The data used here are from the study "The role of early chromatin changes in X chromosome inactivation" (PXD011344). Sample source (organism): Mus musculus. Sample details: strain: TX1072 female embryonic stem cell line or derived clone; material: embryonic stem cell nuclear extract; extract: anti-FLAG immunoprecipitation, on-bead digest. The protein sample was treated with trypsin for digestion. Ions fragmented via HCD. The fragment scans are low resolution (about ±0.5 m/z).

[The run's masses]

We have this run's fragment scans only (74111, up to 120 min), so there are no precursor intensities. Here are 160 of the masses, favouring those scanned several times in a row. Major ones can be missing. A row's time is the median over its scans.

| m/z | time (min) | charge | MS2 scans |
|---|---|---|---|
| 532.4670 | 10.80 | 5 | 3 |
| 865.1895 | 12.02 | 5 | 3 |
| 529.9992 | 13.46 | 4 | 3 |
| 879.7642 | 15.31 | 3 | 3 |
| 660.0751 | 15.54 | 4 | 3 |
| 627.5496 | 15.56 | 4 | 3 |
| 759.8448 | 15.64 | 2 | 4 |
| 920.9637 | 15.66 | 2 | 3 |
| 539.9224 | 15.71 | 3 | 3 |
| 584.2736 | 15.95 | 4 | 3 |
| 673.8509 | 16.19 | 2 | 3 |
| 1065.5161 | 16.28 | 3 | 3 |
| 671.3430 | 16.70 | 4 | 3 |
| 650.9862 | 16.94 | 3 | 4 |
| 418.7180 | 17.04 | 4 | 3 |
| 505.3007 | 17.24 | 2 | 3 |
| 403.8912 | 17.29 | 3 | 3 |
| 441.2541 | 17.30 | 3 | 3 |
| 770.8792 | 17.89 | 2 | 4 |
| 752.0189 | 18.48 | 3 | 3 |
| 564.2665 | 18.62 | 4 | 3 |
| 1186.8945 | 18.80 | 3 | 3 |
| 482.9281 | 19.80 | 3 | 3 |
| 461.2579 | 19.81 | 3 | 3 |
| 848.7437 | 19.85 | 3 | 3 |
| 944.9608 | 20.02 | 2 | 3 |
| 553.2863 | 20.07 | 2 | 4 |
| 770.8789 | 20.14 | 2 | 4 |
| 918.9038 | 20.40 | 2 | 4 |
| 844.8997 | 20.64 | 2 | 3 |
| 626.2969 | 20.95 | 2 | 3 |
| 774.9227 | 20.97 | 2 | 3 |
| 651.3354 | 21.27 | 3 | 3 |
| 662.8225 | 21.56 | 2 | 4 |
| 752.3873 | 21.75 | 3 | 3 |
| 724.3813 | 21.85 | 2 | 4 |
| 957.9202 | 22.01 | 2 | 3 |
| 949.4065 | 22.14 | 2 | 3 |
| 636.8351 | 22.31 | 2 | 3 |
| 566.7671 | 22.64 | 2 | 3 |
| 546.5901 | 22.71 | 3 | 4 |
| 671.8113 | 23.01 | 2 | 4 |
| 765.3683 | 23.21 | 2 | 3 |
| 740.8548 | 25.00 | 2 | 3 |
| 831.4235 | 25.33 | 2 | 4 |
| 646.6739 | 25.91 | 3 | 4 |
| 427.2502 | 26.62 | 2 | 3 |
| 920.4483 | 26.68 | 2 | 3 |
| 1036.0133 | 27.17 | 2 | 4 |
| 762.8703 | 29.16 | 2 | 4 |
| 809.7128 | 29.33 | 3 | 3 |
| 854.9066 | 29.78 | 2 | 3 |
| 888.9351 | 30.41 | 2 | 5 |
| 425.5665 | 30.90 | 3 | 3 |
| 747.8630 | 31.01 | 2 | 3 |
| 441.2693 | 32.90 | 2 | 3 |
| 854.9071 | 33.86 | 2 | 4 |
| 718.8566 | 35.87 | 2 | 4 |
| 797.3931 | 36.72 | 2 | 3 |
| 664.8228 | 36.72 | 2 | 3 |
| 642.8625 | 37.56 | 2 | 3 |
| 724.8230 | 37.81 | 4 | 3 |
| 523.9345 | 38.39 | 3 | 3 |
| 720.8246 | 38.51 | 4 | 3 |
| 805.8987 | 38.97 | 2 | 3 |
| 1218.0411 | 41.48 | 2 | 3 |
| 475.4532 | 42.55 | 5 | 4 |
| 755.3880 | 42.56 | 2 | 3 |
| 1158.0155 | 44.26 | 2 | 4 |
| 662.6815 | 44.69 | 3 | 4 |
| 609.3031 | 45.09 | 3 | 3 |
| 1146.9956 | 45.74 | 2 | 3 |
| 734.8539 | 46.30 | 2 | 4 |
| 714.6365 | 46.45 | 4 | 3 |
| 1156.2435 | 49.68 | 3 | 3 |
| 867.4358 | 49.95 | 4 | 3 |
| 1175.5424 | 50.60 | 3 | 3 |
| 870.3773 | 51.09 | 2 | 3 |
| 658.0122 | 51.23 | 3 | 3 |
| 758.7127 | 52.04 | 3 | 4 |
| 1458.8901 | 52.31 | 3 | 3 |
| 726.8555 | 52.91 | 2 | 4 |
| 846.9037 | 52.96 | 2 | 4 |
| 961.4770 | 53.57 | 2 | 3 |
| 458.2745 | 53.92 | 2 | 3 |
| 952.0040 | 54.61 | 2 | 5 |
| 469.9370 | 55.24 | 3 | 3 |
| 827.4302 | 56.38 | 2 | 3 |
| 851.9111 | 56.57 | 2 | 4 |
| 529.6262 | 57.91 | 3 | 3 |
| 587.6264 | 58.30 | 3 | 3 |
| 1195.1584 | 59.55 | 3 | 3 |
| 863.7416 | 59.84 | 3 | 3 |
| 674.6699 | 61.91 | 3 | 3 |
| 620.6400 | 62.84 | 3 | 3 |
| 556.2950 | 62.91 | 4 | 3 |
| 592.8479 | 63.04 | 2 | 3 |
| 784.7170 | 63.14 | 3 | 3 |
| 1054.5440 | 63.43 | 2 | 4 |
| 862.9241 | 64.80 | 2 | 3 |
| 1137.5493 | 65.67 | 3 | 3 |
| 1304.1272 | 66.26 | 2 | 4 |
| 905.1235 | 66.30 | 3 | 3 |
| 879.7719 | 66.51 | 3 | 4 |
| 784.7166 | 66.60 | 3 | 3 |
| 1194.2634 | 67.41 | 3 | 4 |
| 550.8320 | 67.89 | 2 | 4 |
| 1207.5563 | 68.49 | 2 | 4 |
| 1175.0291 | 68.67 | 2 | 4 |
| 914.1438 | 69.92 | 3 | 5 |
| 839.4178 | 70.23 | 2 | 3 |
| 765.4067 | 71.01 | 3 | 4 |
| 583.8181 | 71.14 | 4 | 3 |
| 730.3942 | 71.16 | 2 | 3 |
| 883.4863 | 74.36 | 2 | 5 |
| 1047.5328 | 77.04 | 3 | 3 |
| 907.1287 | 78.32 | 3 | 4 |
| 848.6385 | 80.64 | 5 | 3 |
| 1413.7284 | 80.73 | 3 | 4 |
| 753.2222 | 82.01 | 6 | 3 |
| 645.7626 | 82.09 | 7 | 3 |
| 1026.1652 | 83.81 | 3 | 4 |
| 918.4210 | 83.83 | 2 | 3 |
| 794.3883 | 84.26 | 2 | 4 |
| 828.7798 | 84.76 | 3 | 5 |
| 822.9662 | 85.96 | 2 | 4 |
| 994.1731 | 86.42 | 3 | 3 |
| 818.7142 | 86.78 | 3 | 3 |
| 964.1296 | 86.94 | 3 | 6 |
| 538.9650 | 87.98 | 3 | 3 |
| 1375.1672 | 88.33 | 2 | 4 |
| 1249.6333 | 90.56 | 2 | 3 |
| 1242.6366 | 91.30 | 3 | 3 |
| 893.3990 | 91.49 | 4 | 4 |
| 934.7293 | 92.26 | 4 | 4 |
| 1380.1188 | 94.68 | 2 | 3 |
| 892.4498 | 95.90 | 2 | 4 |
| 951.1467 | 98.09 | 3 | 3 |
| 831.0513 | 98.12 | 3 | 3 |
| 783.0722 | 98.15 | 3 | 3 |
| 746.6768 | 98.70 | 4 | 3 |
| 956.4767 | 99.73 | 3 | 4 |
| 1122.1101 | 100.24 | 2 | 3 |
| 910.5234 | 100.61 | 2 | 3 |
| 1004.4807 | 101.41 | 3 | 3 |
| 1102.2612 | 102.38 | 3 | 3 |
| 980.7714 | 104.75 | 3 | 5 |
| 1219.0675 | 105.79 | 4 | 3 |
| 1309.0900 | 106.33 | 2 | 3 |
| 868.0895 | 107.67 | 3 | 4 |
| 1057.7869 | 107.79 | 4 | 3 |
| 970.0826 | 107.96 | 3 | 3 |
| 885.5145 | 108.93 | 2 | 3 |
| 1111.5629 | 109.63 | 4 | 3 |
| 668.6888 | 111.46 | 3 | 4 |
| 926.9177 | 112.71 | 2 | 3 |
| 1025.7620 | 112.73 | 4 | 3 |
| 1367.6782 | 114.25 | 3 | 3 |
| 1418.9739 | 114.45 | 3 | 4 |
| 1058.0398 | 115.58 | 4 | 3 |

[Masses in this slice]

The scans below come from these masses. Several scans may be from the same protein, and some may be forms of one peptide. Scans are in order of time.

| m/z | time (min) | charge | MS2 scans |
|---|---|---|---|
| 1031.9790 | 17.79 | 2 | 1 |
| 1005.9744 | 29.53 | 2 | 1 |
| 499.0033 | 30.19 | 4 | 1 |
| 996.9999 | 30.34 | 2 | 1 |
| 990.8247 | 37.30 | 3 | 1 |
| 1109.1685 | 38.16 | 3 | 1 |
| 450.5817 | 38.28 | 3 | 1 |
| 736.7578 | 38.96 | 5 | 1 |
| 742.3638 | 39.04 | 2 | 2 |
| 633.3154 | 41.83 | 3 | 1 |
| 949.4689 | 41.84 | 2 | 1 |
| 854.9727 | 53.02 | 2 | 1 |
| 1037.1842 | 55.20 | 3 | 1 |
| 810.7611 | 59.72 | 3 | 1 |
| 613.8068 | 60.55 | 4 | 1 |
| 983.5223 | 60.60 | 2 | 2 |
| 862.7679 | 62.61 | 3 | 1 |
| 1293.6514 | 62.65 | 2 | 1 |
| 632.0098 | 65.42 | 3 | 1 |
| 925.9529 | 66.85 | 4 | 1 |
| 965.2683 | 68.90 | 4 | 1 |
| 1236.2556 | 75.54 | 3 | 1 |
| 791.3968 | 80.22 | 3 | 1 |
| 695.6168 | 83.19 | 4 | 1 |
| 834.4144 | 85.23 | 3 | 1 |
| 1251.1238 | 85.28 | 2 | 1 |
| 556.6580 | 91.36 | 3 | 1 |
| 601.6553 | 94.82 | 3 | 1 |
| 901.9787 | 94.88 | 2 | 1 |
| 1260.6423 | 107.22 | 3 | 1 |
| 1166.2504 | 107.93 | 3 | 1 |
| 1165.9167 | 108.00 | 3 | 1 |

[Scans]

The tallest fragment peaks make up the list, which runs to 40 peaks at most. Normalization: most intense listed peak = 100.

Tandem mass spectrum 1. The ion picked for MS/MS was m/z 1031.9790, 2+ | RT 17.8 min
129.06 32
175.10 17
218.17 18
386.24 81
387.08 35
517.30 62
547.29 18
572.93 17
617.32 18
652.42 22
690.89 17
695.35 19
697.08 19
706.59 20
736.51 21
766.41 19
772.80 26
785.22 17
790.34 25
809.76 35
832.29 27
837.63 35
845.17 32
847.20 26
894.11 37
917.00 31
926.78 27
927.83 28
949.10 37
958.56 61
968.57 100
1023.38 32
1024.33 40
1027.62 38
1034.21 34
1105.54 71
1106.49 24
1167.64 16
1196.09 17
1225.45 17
Suggested sequence: NMSEREVSTAPAGTDMPAAK - 90%
Source protein: Isoform 2 of Polycomb protein EED (Eed, Q921E6-2) (or a close relative)
Explained peaks:
y1-18: 129.06
y2: 218.17
y4: 386.24
y5: 517.30
y8: 790.34
y10: 958.56
prec-18^2: 1023.38
b10: 1105.54
b10 iso1: 1106.49

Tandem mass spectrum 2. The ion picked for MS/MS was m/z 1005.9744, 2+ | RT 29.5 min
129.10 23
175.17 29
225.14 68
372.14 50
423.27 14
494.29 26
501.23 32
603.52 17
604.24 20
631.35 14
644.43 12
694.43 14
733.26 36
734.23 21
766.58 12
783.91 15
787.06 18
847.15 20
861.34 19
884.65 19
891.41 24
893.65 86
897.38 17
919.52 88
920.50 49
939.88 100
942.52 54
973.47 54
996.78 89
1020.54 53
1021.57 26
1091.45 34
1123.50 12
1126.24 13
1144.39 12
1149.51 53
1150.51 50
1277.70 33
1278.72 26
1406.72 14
Suggested sequence: AAETHFGFETVSEGEKGSK - 90%
Source protein: 2-methoxy-6-polyprenyl-1,4-benzoquinol methylase, mitochondrial (Coq5, Q9CXI0)
Explained peaks:
y1-18: 129.10
b8: 861.34
y9: 920.50
prec-18^2: 996.78
b10: 1091.45
b12: 1277.70
b12 iso1: 1278.72
b13: 1406.72

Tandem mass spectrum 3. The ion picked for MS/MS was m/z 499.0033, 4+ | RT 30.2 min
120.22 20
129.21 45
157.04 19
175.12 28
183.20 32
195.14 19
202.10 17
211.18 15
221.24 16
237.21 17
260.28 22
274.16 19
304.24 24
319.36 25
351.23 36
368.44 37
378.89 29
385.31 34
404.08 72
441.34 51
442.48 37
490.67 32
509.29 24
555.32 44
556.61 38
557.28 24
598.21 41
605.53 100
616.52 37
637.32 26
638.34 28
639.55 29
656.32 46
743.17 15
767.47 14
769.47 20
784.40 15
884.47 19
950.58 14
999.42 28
Suggested sequence: SNGHIKFPLDDLTNHER - 99%
Source protein: Rho GTPase-activating protein 11A (Arhgap11a, Q80Y19)
Explained peaks:
F immonium: 120.22
y1-18: 157.04
y1: 175.12
b2: 202.10
y3^2: 221.24
y2: 304.24
b6^2: 319.36
y6^2: 385.31
y10^3: 404.08
b8^2 or y3: 441.34
b5: 509.29
y4: 555.32
y9^2: 556.61
y15^3: 598.21
y10^2: 605.53
b6: 637.32
y5-18: 638.34
y5: 656.32
y12^2: 743.17
b7-17: 767.47
y6: 769.47
b7: 784.40
y7: 884.47
y8: 999.42

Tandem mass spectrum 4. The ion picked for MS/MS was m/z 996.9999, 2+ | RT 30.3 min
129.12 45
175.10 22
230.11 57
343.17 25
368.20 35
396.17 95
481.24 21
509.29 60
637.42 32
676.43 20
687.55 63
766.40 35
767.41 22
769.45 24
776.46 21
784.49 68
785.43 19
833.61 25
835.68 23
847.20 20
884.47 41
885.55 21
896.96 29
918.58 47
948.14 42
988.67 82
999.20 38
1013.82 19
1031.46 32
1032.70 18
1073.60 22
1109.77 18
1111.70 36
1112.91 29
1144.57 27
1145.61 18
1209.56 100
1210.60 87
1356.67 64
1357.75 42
The same neutral mass as scan 3, in a different charge state and at about the same time. Shared peaks include that scan's b5, b6, b7, y1, y6 and y7.
Suggested sequence: SNGHIKFPLDDLTNHER - 99%
Source protein: Rho GTPase-activating protein 11A (Arhgap11a, Q80Y19)
Explained peaks:
y1: 175.10
a4: 368.20
b4: 396.17
a5: 481.24
b5: 509.29
b6: 637.42
b7-18: 766.40
y6: 769.45
b7: 784.49
b7 iso1: 785.43
y7: 884.47
y7 iso1: 885.55
y15^2: 896.96
b10: 1109.77
y10: 1209.56
y10 iso1: 1210.60
y11: 1356.67
y11 iso1: 1357.75

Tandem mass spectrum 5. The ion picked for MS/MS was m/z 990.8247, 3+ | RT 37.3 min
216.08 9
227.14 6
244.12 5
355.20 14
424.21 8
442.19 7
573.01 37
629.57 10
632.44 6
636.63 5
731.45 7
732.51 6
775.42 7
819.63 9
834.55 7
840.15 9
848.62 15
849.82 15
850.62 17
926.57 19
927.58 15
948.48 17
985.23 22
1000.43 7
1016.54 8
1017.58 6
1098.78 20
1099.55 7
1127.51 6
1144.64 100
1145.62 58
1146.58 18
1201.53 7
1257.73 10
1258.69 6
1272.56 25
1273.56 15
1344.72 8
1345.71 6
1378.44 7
Suggested sequence: SQDTTNKPQSNAPEQSLPVNCVSELRK - 90%
Source protein: Actin filament-associated protein 1-like 1 (Afap1l1, Q8BZI0)
Explained peaks:
b2: 216.08
y10^2: 573.01
y11^2: 629.57
y5: 632.44
y6: 731.45
b7: 775.42
y7: 834.55
b16-18^2: 848.62
y15^2: 849.82
y8: 948.48
b9: 1000.43
y20^2: 1098.78
y10-17: 1127.51
y10: 1144.64
y10 iso1: 1145.62
b11: 1201.53
y11: 1257.73
y11 iso1: 1258.69
b12: 1272.56
b12 iso1: 1273.56
y12: 1344.72
y12 iso1: 1345.71
y25^2: 1378.44

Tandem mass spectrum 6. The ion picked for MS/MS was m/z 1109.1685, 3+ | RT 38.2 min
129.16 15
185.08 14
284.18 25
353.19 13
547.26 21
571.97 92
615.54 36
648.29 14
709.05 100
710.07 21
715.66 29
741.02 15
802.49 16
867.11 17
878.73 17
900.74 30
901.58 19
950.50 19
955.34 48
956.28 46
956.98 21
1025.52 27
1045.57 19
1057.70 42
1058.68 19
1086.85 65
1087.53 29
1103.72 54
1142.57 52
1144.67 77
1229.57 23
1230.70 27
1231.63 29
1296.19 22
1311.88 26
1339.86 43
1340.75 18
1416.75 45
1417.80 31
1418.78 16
Suggested sequence: SPVSNYSECDAPGNSN[+0.9840]SSVSISPPAESEKQTR - 35% or SPVSNYSECDAPGN[+0.9840]SNSSVSISPPAESEKQTR - 30% or SPVSNYSECDAPGNSNSSVSISPPAESEKQTR at M+1 - 15%
Source protein: SR-related CTD-associated factor 11 (Scaf11, E9PZM7), if the peptide is right
Explained peaks for the leading candidate:
b2: 185.08
b3: 284.18
b4-18: 353.19
y10^2: 571.97
y11^2: 615.54
b6: 648.29
y13^2: 715.66
b9-17: 950.50
y9: 1045.57
y21^2: 1086.85
y10: 1142.57
y11: 1229.57
y24^2: 1231.63
y25^2: 1296.19
y26^2: 1339.86

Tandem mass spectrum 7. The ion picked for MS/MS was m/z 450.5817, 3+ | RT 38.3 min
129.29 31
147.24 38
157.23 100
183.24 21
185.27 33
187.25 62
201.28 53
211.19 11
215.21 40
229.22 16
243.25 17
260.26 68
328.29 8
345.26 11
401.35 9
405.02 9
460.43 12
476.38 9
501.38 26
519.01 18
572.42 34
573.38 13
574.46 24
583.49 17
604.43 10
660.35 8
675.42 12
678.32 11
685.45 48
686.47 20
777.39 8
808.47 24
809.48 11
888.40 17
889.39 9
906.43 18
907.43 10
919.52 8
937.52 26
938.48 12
Suggested sequence: ALEVEGFKTDIK - 99%
Source protein: Coiled-coil domain-containing protein 77 (Ccdc77, Q9CZH8)
Explained peaks:
y1: 147.24
a2: 157.23
b2: 185.27
y2-17: 243.25
y2: 260.26
y7^2: 405.02
y8-18^2: 460.43
y4: 476.38
y9^2: 519.01
y10-18^2: 574.46
y10^2: 583.49
y5: 604.43
y7: 808.47
y7 iso1: 809.48
y8-18: 919.52
y8: 937.52
y8 iso1: 938.48

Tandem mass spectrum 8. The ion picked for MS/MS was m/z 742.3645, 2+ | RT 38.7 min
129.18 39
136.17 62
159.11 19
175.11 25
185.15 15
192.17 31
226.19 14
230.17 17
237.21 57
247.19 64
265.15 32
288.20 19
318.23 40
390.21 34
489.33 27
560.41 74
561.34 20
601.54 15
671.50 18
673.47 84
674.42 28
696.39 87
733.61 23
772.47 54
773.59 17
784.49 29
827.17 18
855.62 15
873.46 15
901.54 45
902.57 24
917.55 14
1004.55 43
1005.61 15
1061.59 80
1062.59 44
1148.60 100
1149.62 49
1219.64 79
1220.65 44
Suggested sequence: YTASGCEVIAVNTR - 99%
Source protein: Lysine-specific histone demethylase 1A (Kdm1a, Q6ZQ88)
Explained peaks:
y1: 175.11
a2: 237.21
b2-18: 247.19
b2: 265.15
b3-18: 318.23
y3: 390.21
y4: 489.33
y5: 560.41
y5 iso1: 561.34
y12-18^2: 601.54
y6: 673.47
y6 iso1: 674.42
prec-18^2: 733.61
y7: 772.47
y7 iso1: 773.59
y8: 901.54
y8 iso1: 902.57
y9: 1004.55
y9 iso1: 1005.61
y10: 1061.59
y10 iso1: 1062.59
y11: 1148.60
y11 iso1: 1149.62
y12: 1219.64
y12 iso1: 1220.65

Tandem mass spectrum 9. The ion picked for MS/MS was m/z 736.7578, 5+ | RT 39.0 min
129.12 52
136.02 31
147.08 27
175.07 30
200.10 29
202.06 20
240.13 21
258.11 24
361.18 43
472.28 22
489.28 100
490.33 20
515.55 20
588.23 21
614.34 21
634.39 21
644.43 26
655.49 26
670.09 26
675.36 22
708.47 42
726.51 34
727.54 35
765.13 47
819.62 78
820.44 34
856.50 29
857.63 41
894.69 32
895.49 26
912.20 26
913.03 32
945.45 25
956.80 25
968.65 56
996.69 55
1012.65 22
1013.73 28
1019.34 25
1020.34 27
Suggested sequence: EQMEKDIQEHKFIEAGQYNNHLYGTSVQSVR at M+1 - 75%
Source protein: Disks large homolog 1 (Dlg1, Q811D0), if the peptide is right
Explained peaks:
Y immonium: 136.02
y1: 175.07
b2-18: 240.13
b2: 258.11
y3: 361.18
y4-17: 472.28
y4: 489.28
y4 iso1: 490.33
y5: 588.23
y6: 675.36
y14^2: 819.62
b7-18: 856.50
b21^3: 857.63
y16^2: 912.20
b24^3: 968.65
y9: 996.69

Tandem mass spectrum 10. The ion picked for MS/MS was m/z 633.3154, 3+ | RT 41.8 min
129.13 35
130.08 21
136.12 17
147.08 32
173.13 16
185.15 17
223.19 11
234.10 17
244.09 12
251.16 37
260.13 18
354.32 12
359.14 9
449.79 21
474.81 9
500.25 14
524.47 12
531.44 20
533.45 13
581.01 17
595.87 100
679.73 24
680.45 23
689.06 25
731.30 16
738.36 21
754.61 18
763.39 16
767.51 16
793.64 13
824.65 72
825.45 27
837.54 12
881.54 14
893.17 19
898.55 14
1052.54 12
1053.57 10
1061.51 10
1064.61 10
Suggested sequence: LHNDRVYYVSEMMLK - 99%
Source protein: 60S ribosome subunit biogenesis protein NIP7 homolog (Nip7, Q9CXK8)
Explained peaks:
y1-18: 129.13
Y immonium: 136.12
y1: 147.08
a2: 223.19
b2: 251.16
y2: 260.13
b7^2: 449.79
b8^2: 531.44
b9^2: 581.01
y14^3: 595.87
b11^2: 689.06
y6: 738.36
b12^2: 754.61
y12^2: 767.51
y13^2: 824.65
y7: 837.54
y14^2: 893.17
b7: 898.55
b8: 1061.51

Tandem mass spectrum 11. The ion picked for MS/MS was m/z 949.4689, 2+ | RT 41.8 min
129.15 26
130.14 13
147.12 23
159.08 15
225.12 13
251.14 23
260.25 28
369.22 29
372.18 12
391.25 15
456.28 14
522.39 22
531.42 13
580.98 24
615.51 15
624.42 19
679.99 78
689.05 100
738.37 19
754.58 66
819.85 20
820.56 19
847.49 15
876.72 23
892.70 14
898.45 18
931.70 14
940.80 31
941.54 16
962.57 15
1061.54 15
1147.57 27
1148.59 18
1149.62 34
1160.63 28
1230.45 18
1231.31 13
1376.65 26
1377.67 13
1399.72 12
The same neutral mass as scan 10, at another charge and at about the same time. The peaks in common include scan 10's b8, b8^2, b9^2, b11^2, b12^2, y1, y2 and y6.
Suggested sequence: LHNDRVYYVSEMMLK - 99%
Source protein: 60S ribosome subunit biogenesis protein NIP7 homolog (Nip7, Q9CXK8)
Explained peaks:
y1-18: 129.15
y1: 147.12
b2: 251.14
y2: 260.25
y3: 391.25
y4: 522.39
b8^2: 531.42
b9^2: 580.98
b10^2: 624.42
b11-18^2: 679.99
b11^2: 689.05
y6: 738.37
b12^2: 754.58
b13^2: 819.85
b7: 898.45
prec-18^2: 940.80
b8: 1061.54
b9: 1160.63
b11: 1376.65
b11 iso1: 1377.67

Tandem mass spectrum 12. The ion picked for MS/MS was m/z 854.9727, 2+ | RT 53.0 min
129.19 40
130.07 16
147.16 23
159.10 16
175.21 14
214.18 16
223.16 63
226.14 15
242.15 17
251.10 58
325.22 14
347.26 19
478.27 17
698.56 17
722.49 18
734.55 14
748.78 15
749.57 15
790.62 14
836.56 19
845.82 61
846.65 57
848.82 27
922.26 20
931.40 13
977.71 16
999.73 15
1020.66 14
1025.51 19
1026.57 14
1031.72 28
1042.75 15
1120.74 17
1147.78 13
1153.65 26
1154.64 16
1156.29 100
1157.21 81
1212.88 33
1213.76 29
Suggested sequence: QLTVIKEEQLLCYK at M+1 - 65%
Source protein: Actin filament-associated protein 1-like 1 (Afap1l1, Q8BZI0), if the peptide is right
Explained peaks:
y1-18: 129.19
y1: 147.16
a2: 214.18
b2: 242.15
b3-18: 325.22
y6-18: 749.57
y13^2: 790.62
prec-18^2: 845.82
y8: 1025.51
y8 iso1: 1026.57
y9: 1153.65
y9 iso1: 1154.64

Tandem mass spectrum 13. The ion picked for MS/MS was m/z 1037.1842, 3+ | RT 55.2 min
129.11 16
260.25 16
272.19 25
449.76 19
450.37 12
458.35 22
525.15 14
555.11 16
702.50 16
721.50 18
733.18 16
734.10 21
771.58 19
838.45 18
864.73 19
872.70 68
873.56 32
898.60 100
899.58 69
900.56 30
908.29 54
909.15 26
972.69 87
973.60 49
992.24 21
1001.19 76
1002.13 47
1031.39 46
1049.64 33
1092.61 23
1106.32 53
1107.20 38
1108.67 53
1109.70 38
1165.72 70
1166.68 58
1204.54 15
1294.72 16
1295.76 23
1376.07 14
Suggested sequence: RQTSDSSVGVNHVSSTTSLGFSKLDWWK - 60%
Source protein: Atlastin GTPase 2 (Atl2, A0A1Y7VJ85), if the peptide is right
Explained peaks:
a1 or y1-18: 129.11
y3^2: 260.25
b15^2: 771.58
b25^3: 864.73
b17^2: 872.70
b19^2: 972.69
b20-18^2: 992.24
b20^2: 1001.19
prec-18^3: 1031.39
y8-17: 1092.61

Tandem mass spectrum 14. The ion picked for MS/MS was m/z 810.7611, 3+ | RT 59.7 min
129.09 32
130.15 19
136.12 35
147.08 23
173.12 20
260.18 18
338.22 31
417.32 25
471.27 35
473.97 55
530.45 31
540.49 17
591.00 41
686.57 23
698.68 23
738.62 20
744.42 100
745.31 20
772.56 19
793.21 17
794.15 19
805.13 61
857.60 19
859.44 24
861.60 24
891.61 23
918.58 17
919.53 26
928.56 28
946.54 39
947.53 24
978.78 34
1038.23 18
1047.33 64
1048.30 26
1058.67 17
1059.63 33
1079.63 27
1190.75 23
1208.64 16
Suggested sequence: SLHHTQELLYESTKDFLQLK - 99%
Source protein: Coiled-coil domain-containing protein 77 (Ccdc77, Q9CZH8)
Explained peaks:
y1-18: 129.09
Y immonium: 136.12
y1: 147.08
a2: 173.12
y2: 260.18
b3: 338.22
b7^2: 417.32
b8^2: 473.97
b9^2: 530.45
y9^2: 540.49
y11^2: 686.57
y17^3: 698.68
y18^3: 744.42
prec-18^3: 805.13
y7: 891.61
b8: 946.54
b8 iso1: 947.53
y16^2: 978.78
y17-18^2: 1038.23
y17^2: 1047.33
b9: 1059.63
y9: 1079.63
y10: 1208.64

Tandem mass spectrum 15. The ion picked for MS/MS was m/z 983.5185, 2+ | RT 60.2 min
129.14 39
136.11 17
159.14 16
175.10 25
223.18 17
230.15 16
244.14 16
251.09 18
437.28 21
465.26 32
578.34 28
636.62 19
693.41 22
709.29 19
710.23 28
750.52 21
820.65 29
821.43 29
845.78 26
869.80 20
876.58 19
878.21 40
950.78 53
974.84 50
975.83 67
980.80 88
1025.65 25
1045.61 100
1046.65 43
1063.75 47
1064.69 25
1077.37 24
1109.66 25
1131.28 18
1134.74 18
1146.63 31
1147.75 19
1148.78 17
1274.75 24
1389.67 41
Suggested sequence: no confident match

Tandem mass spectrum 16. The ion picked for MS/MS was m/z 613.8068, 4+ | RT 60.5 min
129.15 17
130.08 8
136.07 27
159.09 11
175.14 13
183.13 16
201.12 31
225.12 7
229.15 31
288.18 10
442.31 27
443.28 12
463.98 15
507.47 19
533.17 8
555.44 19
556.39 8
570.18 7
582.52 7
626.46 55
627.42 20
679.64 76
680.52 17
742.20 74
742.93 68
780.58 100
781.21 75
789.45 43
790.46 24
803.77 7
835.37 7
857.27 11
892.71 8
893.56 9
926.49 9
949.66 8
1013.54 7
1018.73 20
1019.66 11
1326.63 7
Suggested sequence: GATGEVHCEKVQCPRLACAQPVR - 90%
Source protein: Chordin (Chrd, Q9Z0E2)
Explained peaks:
b2: 129.15
y1: 175.14
y9^2: 507.47
y5: 570.18
y18^3: 679.64
y20^3: 742.20
b15-18^2: 789.45
y8: 857.27
y9: 1013.54

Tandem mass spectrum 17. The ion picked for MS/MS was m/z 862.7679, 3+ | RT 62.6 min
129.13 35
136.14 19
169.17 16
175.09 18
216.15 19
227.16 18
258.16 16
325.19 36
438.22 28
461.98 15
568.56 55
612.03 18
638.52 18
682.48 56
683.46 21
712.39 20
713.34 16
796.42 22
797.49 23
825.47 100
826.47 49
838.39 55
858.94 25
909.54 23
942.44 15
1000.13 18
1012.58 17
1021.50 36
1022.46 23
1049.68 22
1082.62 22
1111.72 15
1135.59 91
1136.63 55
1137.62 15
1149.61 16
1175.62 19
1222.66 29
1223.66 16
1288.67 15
Suggested sequence: KYQEYIPVQSGASPELNPFYQK - 99%
Source protein: ATP-dependent RNA helicase DHX29 (Dhx29, Q6PGC1)
Explained peaks:
y1-18: 129.13
Y immonium: 136.14
y2-17: 258.16
y3: 438.22
b7^2: 461.98
y9^2: 568.56
y10^2: 612.03
b11-18^2 or y11-18^2: 638.52
y5: 682.48
y5 iso1: 683.46
b5: 712.39
y6: 796.42
a6: 797.49
b6: 825.47
b6 iso1: 826.47
y7: 909.54
b8: 1021.50
b8 iso1: 1022.46
y9: 1135.59
y9 iso1: 1136.63
b9: 1149.61
y10: 1222.66
y10 iso1: 1223.66

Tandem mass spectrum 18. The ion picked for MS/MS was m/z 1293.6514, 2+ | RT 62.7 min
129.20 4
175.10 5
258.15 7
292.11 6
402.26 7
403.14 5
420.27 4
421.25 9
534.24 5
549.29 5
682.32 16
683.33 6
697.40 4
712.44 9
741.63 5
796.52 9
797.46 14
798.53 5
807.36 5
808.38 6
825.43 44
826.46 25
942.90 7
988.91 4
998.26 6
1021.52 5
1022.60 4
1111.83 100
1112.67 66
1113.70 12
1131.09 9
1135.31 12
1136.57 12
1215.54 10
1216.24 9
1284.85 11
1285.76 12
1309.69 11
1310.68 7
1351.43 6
The same neutral mass as scan 17, at another charge and at about the same time. The peaks in common include scan 17's b5, b6, y5, y6 and y9.
Suggested sequence: KYQEYIPVQSGASPELNPFYQK - 90%
Source protein: ATP-dependent RNA helicase DHX29 (Dhx29, Q6PGC1)
Explained peaks:
y1-18: 129.20
y2-17: 258.15
b2: 292.11
b3-18: 402.26
y3-17: 421.25
b4: 549.29
y5: 682.32
y5 iso1: 683.33
b5: 712.44
y6: 796.52
a6: 797.46
b6-18: 807.36
b6-17: 808.38
b6: 825.43
b6 iso1: 826.46
y9: 1135.31
prec-18^2: 1284.85

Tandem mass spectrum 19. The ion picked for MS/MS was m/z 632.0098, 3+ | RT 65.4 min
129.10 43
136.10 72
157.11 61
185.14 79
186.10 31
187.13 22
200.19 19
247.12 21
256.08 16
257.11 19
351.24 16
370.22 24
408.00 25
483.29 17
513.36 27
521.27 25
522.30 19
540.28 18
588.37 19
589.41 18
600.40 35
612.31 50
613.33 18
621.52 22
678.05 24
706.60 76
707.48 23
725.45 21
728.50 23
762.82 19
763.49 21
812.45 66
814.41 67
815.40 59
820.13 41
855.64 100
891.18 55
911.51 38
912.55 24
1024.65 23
Suggested sequence: LAANISGDKLVSLGTCFGK - 99%
Source protein: 60S ribosome subunit biogenesis protein NIP7 homolog (Nip7, Q9CXK8)
Explained peaks:
y1-18: 129.10
a2: 157.11
b2: 185.14
b3: 256.08
y3: 351.24
b4: 370.22
b5: 483.29
y6: 612.31
y6 iso1: 613.33
y14^2: 706.60
y7: 725.45
y15^2: 762.82
y8: 812.45
y16^2: 820.13
y17^2: 855.64
y18^2: 891.18
y9: 911.51
y9 iso1: 912.55
y10: 1024.65

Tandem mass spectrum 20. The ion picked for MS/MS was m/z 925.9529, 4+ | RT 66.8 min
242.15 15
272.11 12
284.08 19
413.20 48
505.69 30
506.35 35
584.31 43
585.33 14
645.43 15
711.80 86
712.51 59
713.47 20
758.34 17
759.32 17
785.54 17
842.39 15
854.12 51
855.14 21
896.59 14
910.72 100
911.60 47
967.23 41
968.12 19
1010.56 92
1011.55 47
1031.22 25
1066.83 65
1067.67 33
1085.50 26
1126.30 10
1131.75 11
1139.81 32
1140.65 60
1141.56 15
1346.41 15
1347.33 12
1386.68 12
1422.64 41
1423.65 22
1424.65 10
Suggested sequence: VECEGLHSETPKADPLILQAFPGEEPAEEPQSPR - 90%
Source protein: Rho GTPase-activating protein 11A (Arhgap11a, Q80Y19)
Explained peaks:
y2: 272.11
y9^2: 505.69
y5: 584.31
y5 iso1: 585.33
b18^3: 645.43
b20^3 or y13^2: 711.80
y14^2: 785.54
y7: 842.39
b16^2: 854.12
y8-17: 896.59
b17^2: 910.72
b18^2: 967.23
y9: 1010.56
y9 iso1: 1011.55
b19^2: 1031.22
b20^2: 1066.83
b10: 1085.50
y10: 1139.81
b25^2: 1346.41
y13: 1422.64
y13 iso1: 1423.65

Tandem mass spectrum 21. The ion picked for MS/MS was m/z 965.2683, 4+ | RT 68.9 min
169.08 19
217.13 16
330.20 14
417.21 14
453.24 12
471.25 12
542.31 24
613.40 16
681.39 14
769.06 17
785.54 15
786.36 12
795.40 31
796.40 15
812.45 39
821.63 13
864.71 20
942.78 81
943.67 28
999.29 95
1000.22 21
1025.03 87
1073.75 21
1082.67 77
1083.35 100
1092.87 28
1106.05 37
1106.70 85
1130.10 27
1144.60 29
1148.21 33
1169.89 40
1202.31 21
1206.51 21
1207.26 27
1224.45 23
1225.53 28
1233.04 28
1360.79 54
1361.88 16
Suggested sequence: EQAAAAPFPSPAPASPAISVIGVSAGGHTLSRPPPAQVPR at M+1 - 55% or EQAAAAPFPSPAPASPAISVIGVSAGGHTLSRPPPAQ[+0.9840]VPR - 20%
Source protein: Transcription factor E3 (Tfe3, Q64092), if the peptide is right
Explained peaks for the leading candidate:
b5-18: 453.24
b5: 471.25
b6: 542.31
y15^2: 785.54
y17^2: 864.71
y19^2: 942.78
y20^2: 999.29
y32^3: 1025.03
y33^3: 1073.75
y34^3: 1106.05
b25^2: 1144.60
y25^2: 1233.04

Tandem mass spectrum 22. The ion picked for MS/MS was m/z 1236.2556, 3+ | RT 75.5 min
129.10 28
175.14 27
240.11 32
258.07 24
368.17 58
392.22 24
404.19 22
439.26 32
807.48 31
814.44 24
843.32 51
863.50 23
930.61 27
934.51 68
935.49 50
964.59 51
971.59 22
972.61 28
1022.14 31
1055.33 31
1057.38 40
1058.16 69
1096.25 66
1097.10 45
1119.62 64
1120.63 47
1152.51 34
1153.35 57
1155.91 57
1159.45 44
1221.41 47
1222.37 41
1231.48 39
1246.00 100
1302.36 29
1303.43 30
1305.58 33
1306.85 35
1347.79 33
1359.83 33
Suggested sequence: EQQAQQNYLNSVIYTNQPTAHYYLQFNTSSR - 60%
Source protein: RIB43A-like with coiled-coils protein 1 (Ribc1, Q9D0B8), if the peptide is right
Explained peaks:
y1: 175.14
b2-18: 240.11
b2: 258.07
b3-18: 368.17
b4-18: 439.26
b8-18: 972.61
y18^2: 1096.25
y19^2: 1152.51
y21^2: 1246.00
y22^2: 1302.36

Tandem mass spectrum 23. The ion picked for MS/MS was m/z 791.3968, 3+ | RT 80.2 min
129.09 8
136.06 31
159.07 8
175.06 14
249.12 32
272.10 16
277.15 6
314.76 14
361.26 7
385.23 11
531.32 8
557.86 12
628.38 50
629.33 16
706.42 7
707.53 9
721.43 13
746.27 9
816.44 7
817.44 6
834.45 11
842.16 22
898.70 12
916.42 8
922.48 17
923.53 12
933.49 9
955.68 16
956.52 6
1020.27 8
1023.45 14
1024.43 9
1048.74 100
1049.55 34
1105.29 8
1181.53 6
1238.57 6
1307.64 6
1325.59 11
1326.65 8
Suggested sequence: YIGENLQLLVDRPDGTYCFR - 99%
Source protein: 60S ribosome subunit biogenesis protein NIP7 homolog (Nip7, Q9CXK8)
Explained peaks:
Y immonium: 136.06
y1: 175.06
a2: 249.12
b2: 277.15
y9^2: 557.86
y12^2: 721.43
y6: 746.27
y14^2: 842.16
y15^2: 898.70
y16^2: 955.68
y17^2: 1020.27
y18^2: 1048.74
y19^2: 1105.29

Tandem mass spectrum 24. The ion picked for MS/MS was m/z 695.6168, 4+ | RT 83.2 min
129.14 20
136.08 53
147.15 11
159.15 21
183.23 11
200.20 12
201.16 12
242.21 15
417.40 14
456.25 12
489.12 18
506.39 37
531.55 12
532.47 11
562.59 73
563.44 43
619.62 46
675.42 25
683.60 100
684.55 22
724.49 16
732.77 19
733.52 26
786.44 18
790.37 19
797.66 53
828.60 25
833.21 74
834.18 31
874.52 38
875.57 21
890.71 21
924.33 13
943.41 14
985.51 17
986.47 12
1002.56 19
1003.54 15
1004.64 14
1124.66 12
Suggested sequence: HQRDTEMLLLQVEALQAQLGEQTK - 99%
Source protein: Coiled-coil domain-containing protein 77 (Ccdc77, Q9CZH8)
Explained peaks:
y1-18: 129.14
y1: 147.15
b12^3: 489.12
b8^2: 506.39
y5 or b9^2: 562.59
b10^2: 619.62
y6: 675.42
b11^2: 683.60
b12^2: 732.77
y7-17: 786.44
b13^2: 797.66
y15^2: 828.60
b14^2: 833.21
y8: 874.52
y8 iso1: 875.57
y9-17: 985.51
y9-17 iso1: 986.47
y9: 1002.56
y9 iso1: 1003.54
b9: 1124.66

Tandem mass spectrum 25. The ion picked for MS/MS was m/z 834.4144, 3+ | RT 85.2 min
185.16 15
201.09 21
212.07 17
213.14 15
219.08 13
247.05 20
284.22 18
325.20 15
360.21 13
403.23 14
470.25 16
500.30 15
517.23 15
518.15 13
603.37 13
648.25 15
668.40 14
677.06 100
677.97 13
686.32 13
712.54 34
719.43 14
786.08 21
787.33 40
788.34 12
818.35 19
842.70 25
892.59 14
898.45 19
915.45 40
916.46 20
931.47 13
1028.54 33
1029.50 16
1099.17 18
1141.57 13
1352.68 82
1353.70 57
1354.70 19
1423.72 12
Suggested sequence: MDSSNLAVIFAPNLLQTSEGHEK - 99%
Source protein: Rho GTPase-activating protein 11A (Arhgap11a, Q80Y19)
Explained peaks:
a2: 219.08
b2: 247.05
b7^2: 360.21
y4: 470.25
b5-18: 517.23
b6: 648.25
y12^2: 677.06
y6: 686.32
y13^2: 712.54
b7: 719.43
y14^2: 786.08
y7: 787.33
y7 iso1: 788.34
b8: 818.35
y15^2: 842.70
y8-17: 898.45
y8: 915.45
y8 iso1: 916.46
b9: 931.47
y9: 1028.54
y9 iso1: 1029.50
y10: 1141.57
y12: 1352.68
y12 iso1: 1353.70
y13: 1423.72

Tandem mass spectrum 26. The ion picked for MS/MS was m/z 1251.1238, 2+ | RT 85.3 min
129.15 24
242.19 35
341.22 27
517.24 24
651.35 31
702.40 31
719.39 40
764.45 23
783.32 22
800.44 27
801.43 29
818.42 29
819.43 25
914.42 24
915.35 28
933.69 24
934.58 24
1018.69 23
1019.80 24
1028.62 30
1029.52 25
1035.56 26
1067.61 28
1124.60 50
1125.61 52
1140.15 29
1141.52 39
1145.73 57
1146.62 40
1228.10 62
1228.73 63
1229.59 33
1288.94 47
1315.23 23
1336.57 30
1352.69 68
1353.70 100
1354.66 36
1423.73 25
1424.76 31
Same neutral mass as scan 25, at another charge and at about the same time. Shared peaks include that scan's b7, b8, y8, y9, y10, y12 and y13.
Suggested sequence: MDSSNLAVIFAPNLLQTSEGHEK - 90%
Source protein: Rho GTPase-activating protein 11A (Arhgap11a, Q80Y19)
Explained peaks:
y1-18: 129.15
b5-18: 517.24
b7-17: 702.40
b7: 719.39
b8-18: 800.44
b8-17: 801.43
b8: 818.42
b9-17: 914.42
y8: 915.35
y9: 1028.62
y9 iso1: 1029.52
y10: 1141.52
y12: 1352.69
y13: 1423.73

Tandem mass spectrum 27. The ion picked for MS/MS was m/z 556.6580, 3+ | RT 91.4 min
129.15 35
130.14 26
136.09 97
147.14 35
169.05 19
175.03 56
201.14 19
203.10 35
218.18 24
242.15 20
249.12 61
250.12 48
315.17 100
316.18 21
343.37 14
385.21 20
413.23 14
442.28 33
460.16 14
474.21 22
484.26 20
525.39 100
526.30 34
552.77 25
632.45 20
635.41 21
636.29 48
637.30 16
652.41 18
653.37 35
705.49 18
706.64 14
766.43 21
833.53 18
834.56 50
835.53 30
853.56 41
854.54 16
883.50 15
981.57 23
Suggested sequence: MAVASLLQSLQPLPAK at M+1 - 99%
Source protein: Actin filament-associated protein 1-like 1 (Afap1l1, Q8BZI0)
Explained peaks:
y1-18: 129.15
y1: 147.14
a2: 175.03
y2-17: 201.14
b2: 203.10
y2: 218.18
y3: 315.17
b5-18 or b9-18^2: 442.28
b5: 460.16
y5: 525.39
y5 iso1: 526.30
y6-18: 635.41
y6: 653.37
y7: 766.43
y8: 853.56
y8 iso1: 854.54
b9-18: 883.50
y9: 981.57

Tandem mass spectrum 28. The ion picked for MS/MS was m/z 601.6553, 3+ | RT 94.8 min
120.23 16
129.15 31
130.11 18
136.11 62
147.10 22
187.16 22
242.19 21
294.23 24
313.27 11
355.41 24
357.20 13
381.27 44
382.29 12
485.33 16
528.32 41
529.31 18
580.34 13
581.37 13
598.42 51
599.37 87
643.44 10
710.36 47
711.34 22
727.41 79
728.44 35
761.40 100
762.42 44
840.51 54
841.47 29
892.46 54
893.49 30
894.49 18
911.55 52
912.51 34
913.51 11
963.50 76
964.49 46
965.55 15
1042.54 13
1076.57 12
Suggested sequence: KLQDLYMALQAFSFK - 99%
Source protein: ATP-dependent RNA helicase DHX29 (Dhx29, Q6PGC1)
Explained peaks:
F immonium: 120.23
y1-18: 129.15
Y immonium: 136.11
y1: 147.10
b2: 242.19
y2: 294.23
y3: 381.27
y3 iso1: 382.29
b4: 485.33
y4: 528.32
y4 iso1: 529.31
b5-18: 580.34
b5: 598.42
y5: 599.37
y6-17: 710.36
y6-17 iso1: 711.34
y6: 727.41
y6 iso1: 728.44
b6: 761.40
b6 iso1: 762.42
y7: 840.51
y7 iso1: 841.47
b7: 892.46
b7 iso1: 893.49
y8: 911.55
y8 iso1: 912.51
b8: 963.50
b8 iso1: 964.49
y9: 1042.54
b9: 1076.57

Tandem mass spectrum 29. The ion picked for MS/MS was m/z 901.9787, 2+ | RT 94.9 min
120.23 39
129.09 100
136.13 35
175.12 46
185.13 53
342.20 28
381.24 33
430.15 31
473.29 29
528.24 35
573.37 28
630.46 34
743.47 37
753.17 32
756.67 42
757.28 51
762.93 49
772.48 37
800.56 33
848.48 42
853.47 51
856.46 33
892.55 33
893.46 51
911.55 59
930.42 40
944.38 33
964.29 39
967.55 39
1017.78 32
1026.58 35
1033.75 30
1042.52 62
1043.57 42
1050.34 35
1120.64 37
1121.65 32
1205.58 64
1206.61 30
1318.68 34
Same neutral mass as scan 28, at another charge and at about the same time. Shared peaks include that scan's y3, y4, y8 and y9.
Suggested sequence: KLQDLYMALQAFSFK - 90%
Source protein: ATP-dependent RNA helicase DHX29 (Dhx29, Q6PGC1)
Explained peaks:
F immonium: 120.23
y1-18: 129.09
Y immonium: 136.13
a3: 342.20
y3: 381.24
b8-18^2: 473.29
y4: 528.24
b6-18: 743.47
y8: 911.55
y9: 1042.52
y9 iso1: 1043.57
y10: 1205.58
y10 iso1: 1206.61
y11: 1318.68

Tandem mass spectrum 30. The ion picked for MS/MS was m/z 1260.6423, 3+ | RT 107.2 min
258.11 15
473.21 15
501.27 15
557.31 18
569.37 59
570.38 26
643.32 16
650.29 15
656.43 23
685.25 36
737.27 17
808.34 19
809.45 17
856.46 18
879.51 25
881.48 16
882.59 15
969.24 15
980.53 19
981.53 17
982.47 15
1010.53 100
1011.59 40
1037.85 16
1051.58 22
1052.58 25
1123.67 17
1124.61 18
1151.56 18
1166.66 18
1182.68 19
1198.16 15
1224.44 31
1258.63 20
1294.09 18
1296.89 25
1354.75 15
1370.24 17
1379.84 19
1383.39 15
Suggested sequence: QCEPVQPVTTWEIASLPSTAVTSETLPGSLSPPVEK at M+1 - 90%
Source protein: Disks large homolog 1 (Dlg1, Q811D0)
Explained peaks:
y2-18: 258.11
b5: 557.31
y5: 569.37
y5 iso1: 570.38
y6: 656.43
b6: 685.25
y8: 856.46
b8: 881.48
y10: 1010.53
y10 iso1: 1011.59
y11: 1123.67
y12: 1224.44

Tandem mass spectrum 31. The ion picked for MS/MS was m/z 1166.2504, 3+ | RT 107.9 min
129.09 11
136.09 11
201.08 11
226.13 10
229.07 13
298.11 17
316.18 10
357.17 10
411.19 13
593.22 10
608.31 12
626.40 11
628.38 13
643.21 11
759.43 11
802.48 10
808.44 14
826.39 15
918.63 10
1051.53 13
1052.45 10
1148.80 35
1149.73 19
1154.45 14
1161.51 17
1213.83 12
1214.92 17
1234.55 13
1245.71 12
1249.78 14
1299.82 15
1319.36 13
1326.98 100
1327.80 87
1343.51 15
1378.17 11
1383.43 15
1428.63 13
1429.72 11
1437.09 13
Suggested sequence: DLSLQSSLPQMPMTQMAAHPPVANGVLEYLEK at M+1 - 85%
Source protein: Immunoglobulin-like domain-containing receptor 1 (Ildr1, Q8CBR1)
Explained peaks:
y1-18: 129.09
Y immonium: 136.09
a2: 201.08
b2: 229.07
b3-18: 298.11
b3: 316.18
b4-18: 411.19
b8-18: 826.39
b10-18: 1051.53
b10-18 iso1: 1052.45
y21^2: 1148.80
y22^2: 1213.83
y11: 1234.55
y24^2: 1326.98
y25^2: 1383.43
y13 or b13: 1428.63

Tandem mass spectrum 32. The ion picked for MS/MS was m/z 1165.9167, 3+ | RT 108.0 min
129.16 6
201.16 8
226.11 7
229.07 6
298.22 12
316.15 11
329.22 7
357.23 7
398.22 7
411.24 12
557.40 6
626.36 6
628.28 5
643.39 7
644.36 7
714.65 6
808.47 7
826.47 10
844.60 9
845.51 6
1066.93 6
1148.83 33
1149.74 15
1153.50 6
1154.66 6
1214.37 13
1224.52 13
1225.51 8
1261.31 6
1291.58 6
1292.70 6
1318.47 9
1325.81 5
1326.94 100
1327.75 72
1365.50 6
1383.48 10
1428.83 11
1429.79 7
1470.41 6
Suggested sequence: DLSLQSSLPQMPMTQMAAHPPVANGVLEYLEK - 90%
Source protein: Immunoglobulin-like domain-containing receptor 1 (Ildr1, Q8CBR1)
Explained peaks:
y1-18: 129.16
a2: 201.16
b2: 229.07
b3-18: 298.22
b3: 316.15
b4-18: 411.24
b5: 557.40
b6-18: 626.36
b8-18: 826.47
b8: 844.60
y21^2: 1148.83
y22^2: 1214.37
y24-17^2: 1318.47
y24^2: 1326.94
y25^2: 1383.48
y13: 1428.83
y13 iso1: 1429.79
y27^2: 1470.41

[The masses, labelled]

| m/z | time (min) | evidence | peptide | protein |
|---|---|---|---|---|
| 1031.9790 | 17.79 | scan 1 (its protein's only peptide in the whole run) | NMSEREVSTAPAGTDMPAAK | Eed (or a close relative) (rests on one peptide) |
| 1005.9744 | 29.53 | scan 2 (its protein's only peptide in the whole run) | AAETHFGFETVSEGEKGSK | Coq5 (rests on one peptide) |
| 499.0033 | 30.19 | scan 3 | SNGHIKFPLDDLTNHER | Arhgap11a |
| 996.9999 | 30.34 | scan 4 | SNGHIKFPLDDLTNHER | Arhgap11a |
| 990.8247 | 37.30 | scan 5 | SQDTTNKPQSNAPEQSLPVNCVSELRK | Afap1l1 |
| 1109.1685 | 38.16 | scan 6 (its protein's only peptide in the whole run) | SPVSNYSECDAPGNSN[+0.9840]SSVSISPPAESEKQTR (only a guess) | Scaf11, if the peptide is right (rests on one peptide) |
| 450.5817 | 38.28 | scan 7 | ALEVEGFKTDIK | Ccdc77 |
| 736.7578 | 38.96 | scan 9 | EQMEKDIQEHKFIEAGQYNNHLYGTSVQSVR at M+1 (uncertain) | Dlg1, if the peptide is right |
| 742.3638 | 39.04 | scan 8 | YTASGCEVIAVNTR | Kdm1a |
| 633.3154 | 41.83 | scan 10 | LHNDRVYYVSEMMLK | Nip7 |
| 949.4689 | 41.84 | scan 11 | LHNDRVYYVSEMMLK | Nip7 |
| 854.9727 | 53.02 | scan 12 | QLTVIKEEQLLCYK at M+1 (uncertain) | Afap1l1, if the peptide is right |
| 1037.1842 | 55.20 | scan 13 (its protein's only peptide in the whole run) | RQTSDSSVGVNHVSSTTSLGFSKLDWWK (uncertain) | Atl2, if the peptide is right (rests on one peptide) |
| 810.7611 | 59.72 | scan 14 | SLHHTQELLYESTKDFLQLK | Ccdc77 |
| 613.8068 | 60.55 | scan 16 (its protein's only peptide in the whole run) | GATGEVHCEKVQCPRLACAQPVR | Chrd (rests on one peptide) |
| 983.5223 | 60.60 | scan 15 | unknown | - |
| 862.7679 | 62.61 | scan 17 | KYQEYIPVQSGASPELNPFYQK | Dhx29 |
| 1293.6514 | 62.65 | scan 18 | KYQEYIPVQSGASPELNPFYQK | Dhx29 |
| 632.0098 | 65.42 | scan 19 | LAANISGDKLVSLGTCFGK | Nip7 |
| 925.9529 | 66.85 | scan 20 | VECEGLHSETPKADPLILQAFPGEEPAEEPQSPR | Arhgap11a |
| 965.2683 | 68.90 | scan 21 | EQAAAAPFPSPAPASPAISVIGVSAGGHTLSRPPPAQVPR at M+1 (uncertain) | Tfe3, if the peptide is right |
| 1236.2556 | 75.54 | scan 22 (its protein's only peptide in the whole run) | EQQAQQNYLNSVIYTNQPTAHYYLQFNTSSR (uncertain) | Ribc1, if the peptide is right (rests on one peptide) |
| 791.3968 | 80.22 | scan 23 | YIGENLQLLVDRPDGTYCFR | Nip7 |
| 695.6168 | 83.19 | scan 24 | HQRDTEMLLLQVEALQAQLGEQTK | Ccdc77 |
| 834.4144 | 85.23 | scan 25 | MDSSNLAVIFAPNLLQTSEGHEK | Arhgap11a |
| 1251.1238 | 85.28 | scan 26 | MDSSNLAVIFAPNLLQTSEGHEK | Arhgap11a |
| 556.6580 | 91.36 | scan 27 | MAVASLLQSLQPLPAK at M+1 | Afap1l1 |
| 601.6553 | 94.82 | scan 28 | KLQDLYMALQAFSFK | Dhx29 |
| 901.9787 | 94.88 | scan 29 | KLQDLYMALQAFSFK | Dhx29 |
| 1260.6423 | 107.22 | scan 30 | QCEPVQPVTTWEIASLPSTAVTSETLPGSLSPPVEK at M+1 | Dlg1 |
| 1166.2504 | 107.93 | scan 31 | DLSLQSSLPQMPMTQMAAHPPVANGVLEYLEK at M+1 | Ildr1 |
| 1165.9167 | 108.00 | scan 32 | DLSLQSSLPQMPMTQMAAHPPVANGVLEYLEK | Ildr1 |

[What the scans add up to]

- Scans 3, 4, 20, 25 and 26: 3 peptides of Rho GTPase-activating protein 11A (Arhgap11a, Q80Y19). These scans cover residues 190-212, 677-710 and 918-934 of its 987 residues.
- Scans 5 and 27: 2 peptides of Actin filament-associated protein 1-like 1 (Afap1l1, Q8BZI0). These scans cover residues 35-50 and 717-743 of its 768 residues. Scan 12 may belong here too.
- Scans 7, 14 and 24: 3 peptides of Coiled-coil domain-containing protein 77 (Ccdc77, Q9CZH8). These scans cover residues 214-237, 274-293 and 414-425 of its 489 residues.
- Scans 10, 11, 19 and 23: 3 peptides of 60S ribosome subunit biogenesis protein NIP7 homolog (Nip7, Q9CXK8). These scans cover residues 19-72 of its 180 residues.
- Scans 17, 18, 28 and 29: 2 peptides of ATP-dependent RNA helicase DHX29 (Dhx29, Q6PGC1). These scans cover residues 121-135 and 806-827 of its 1365 residues.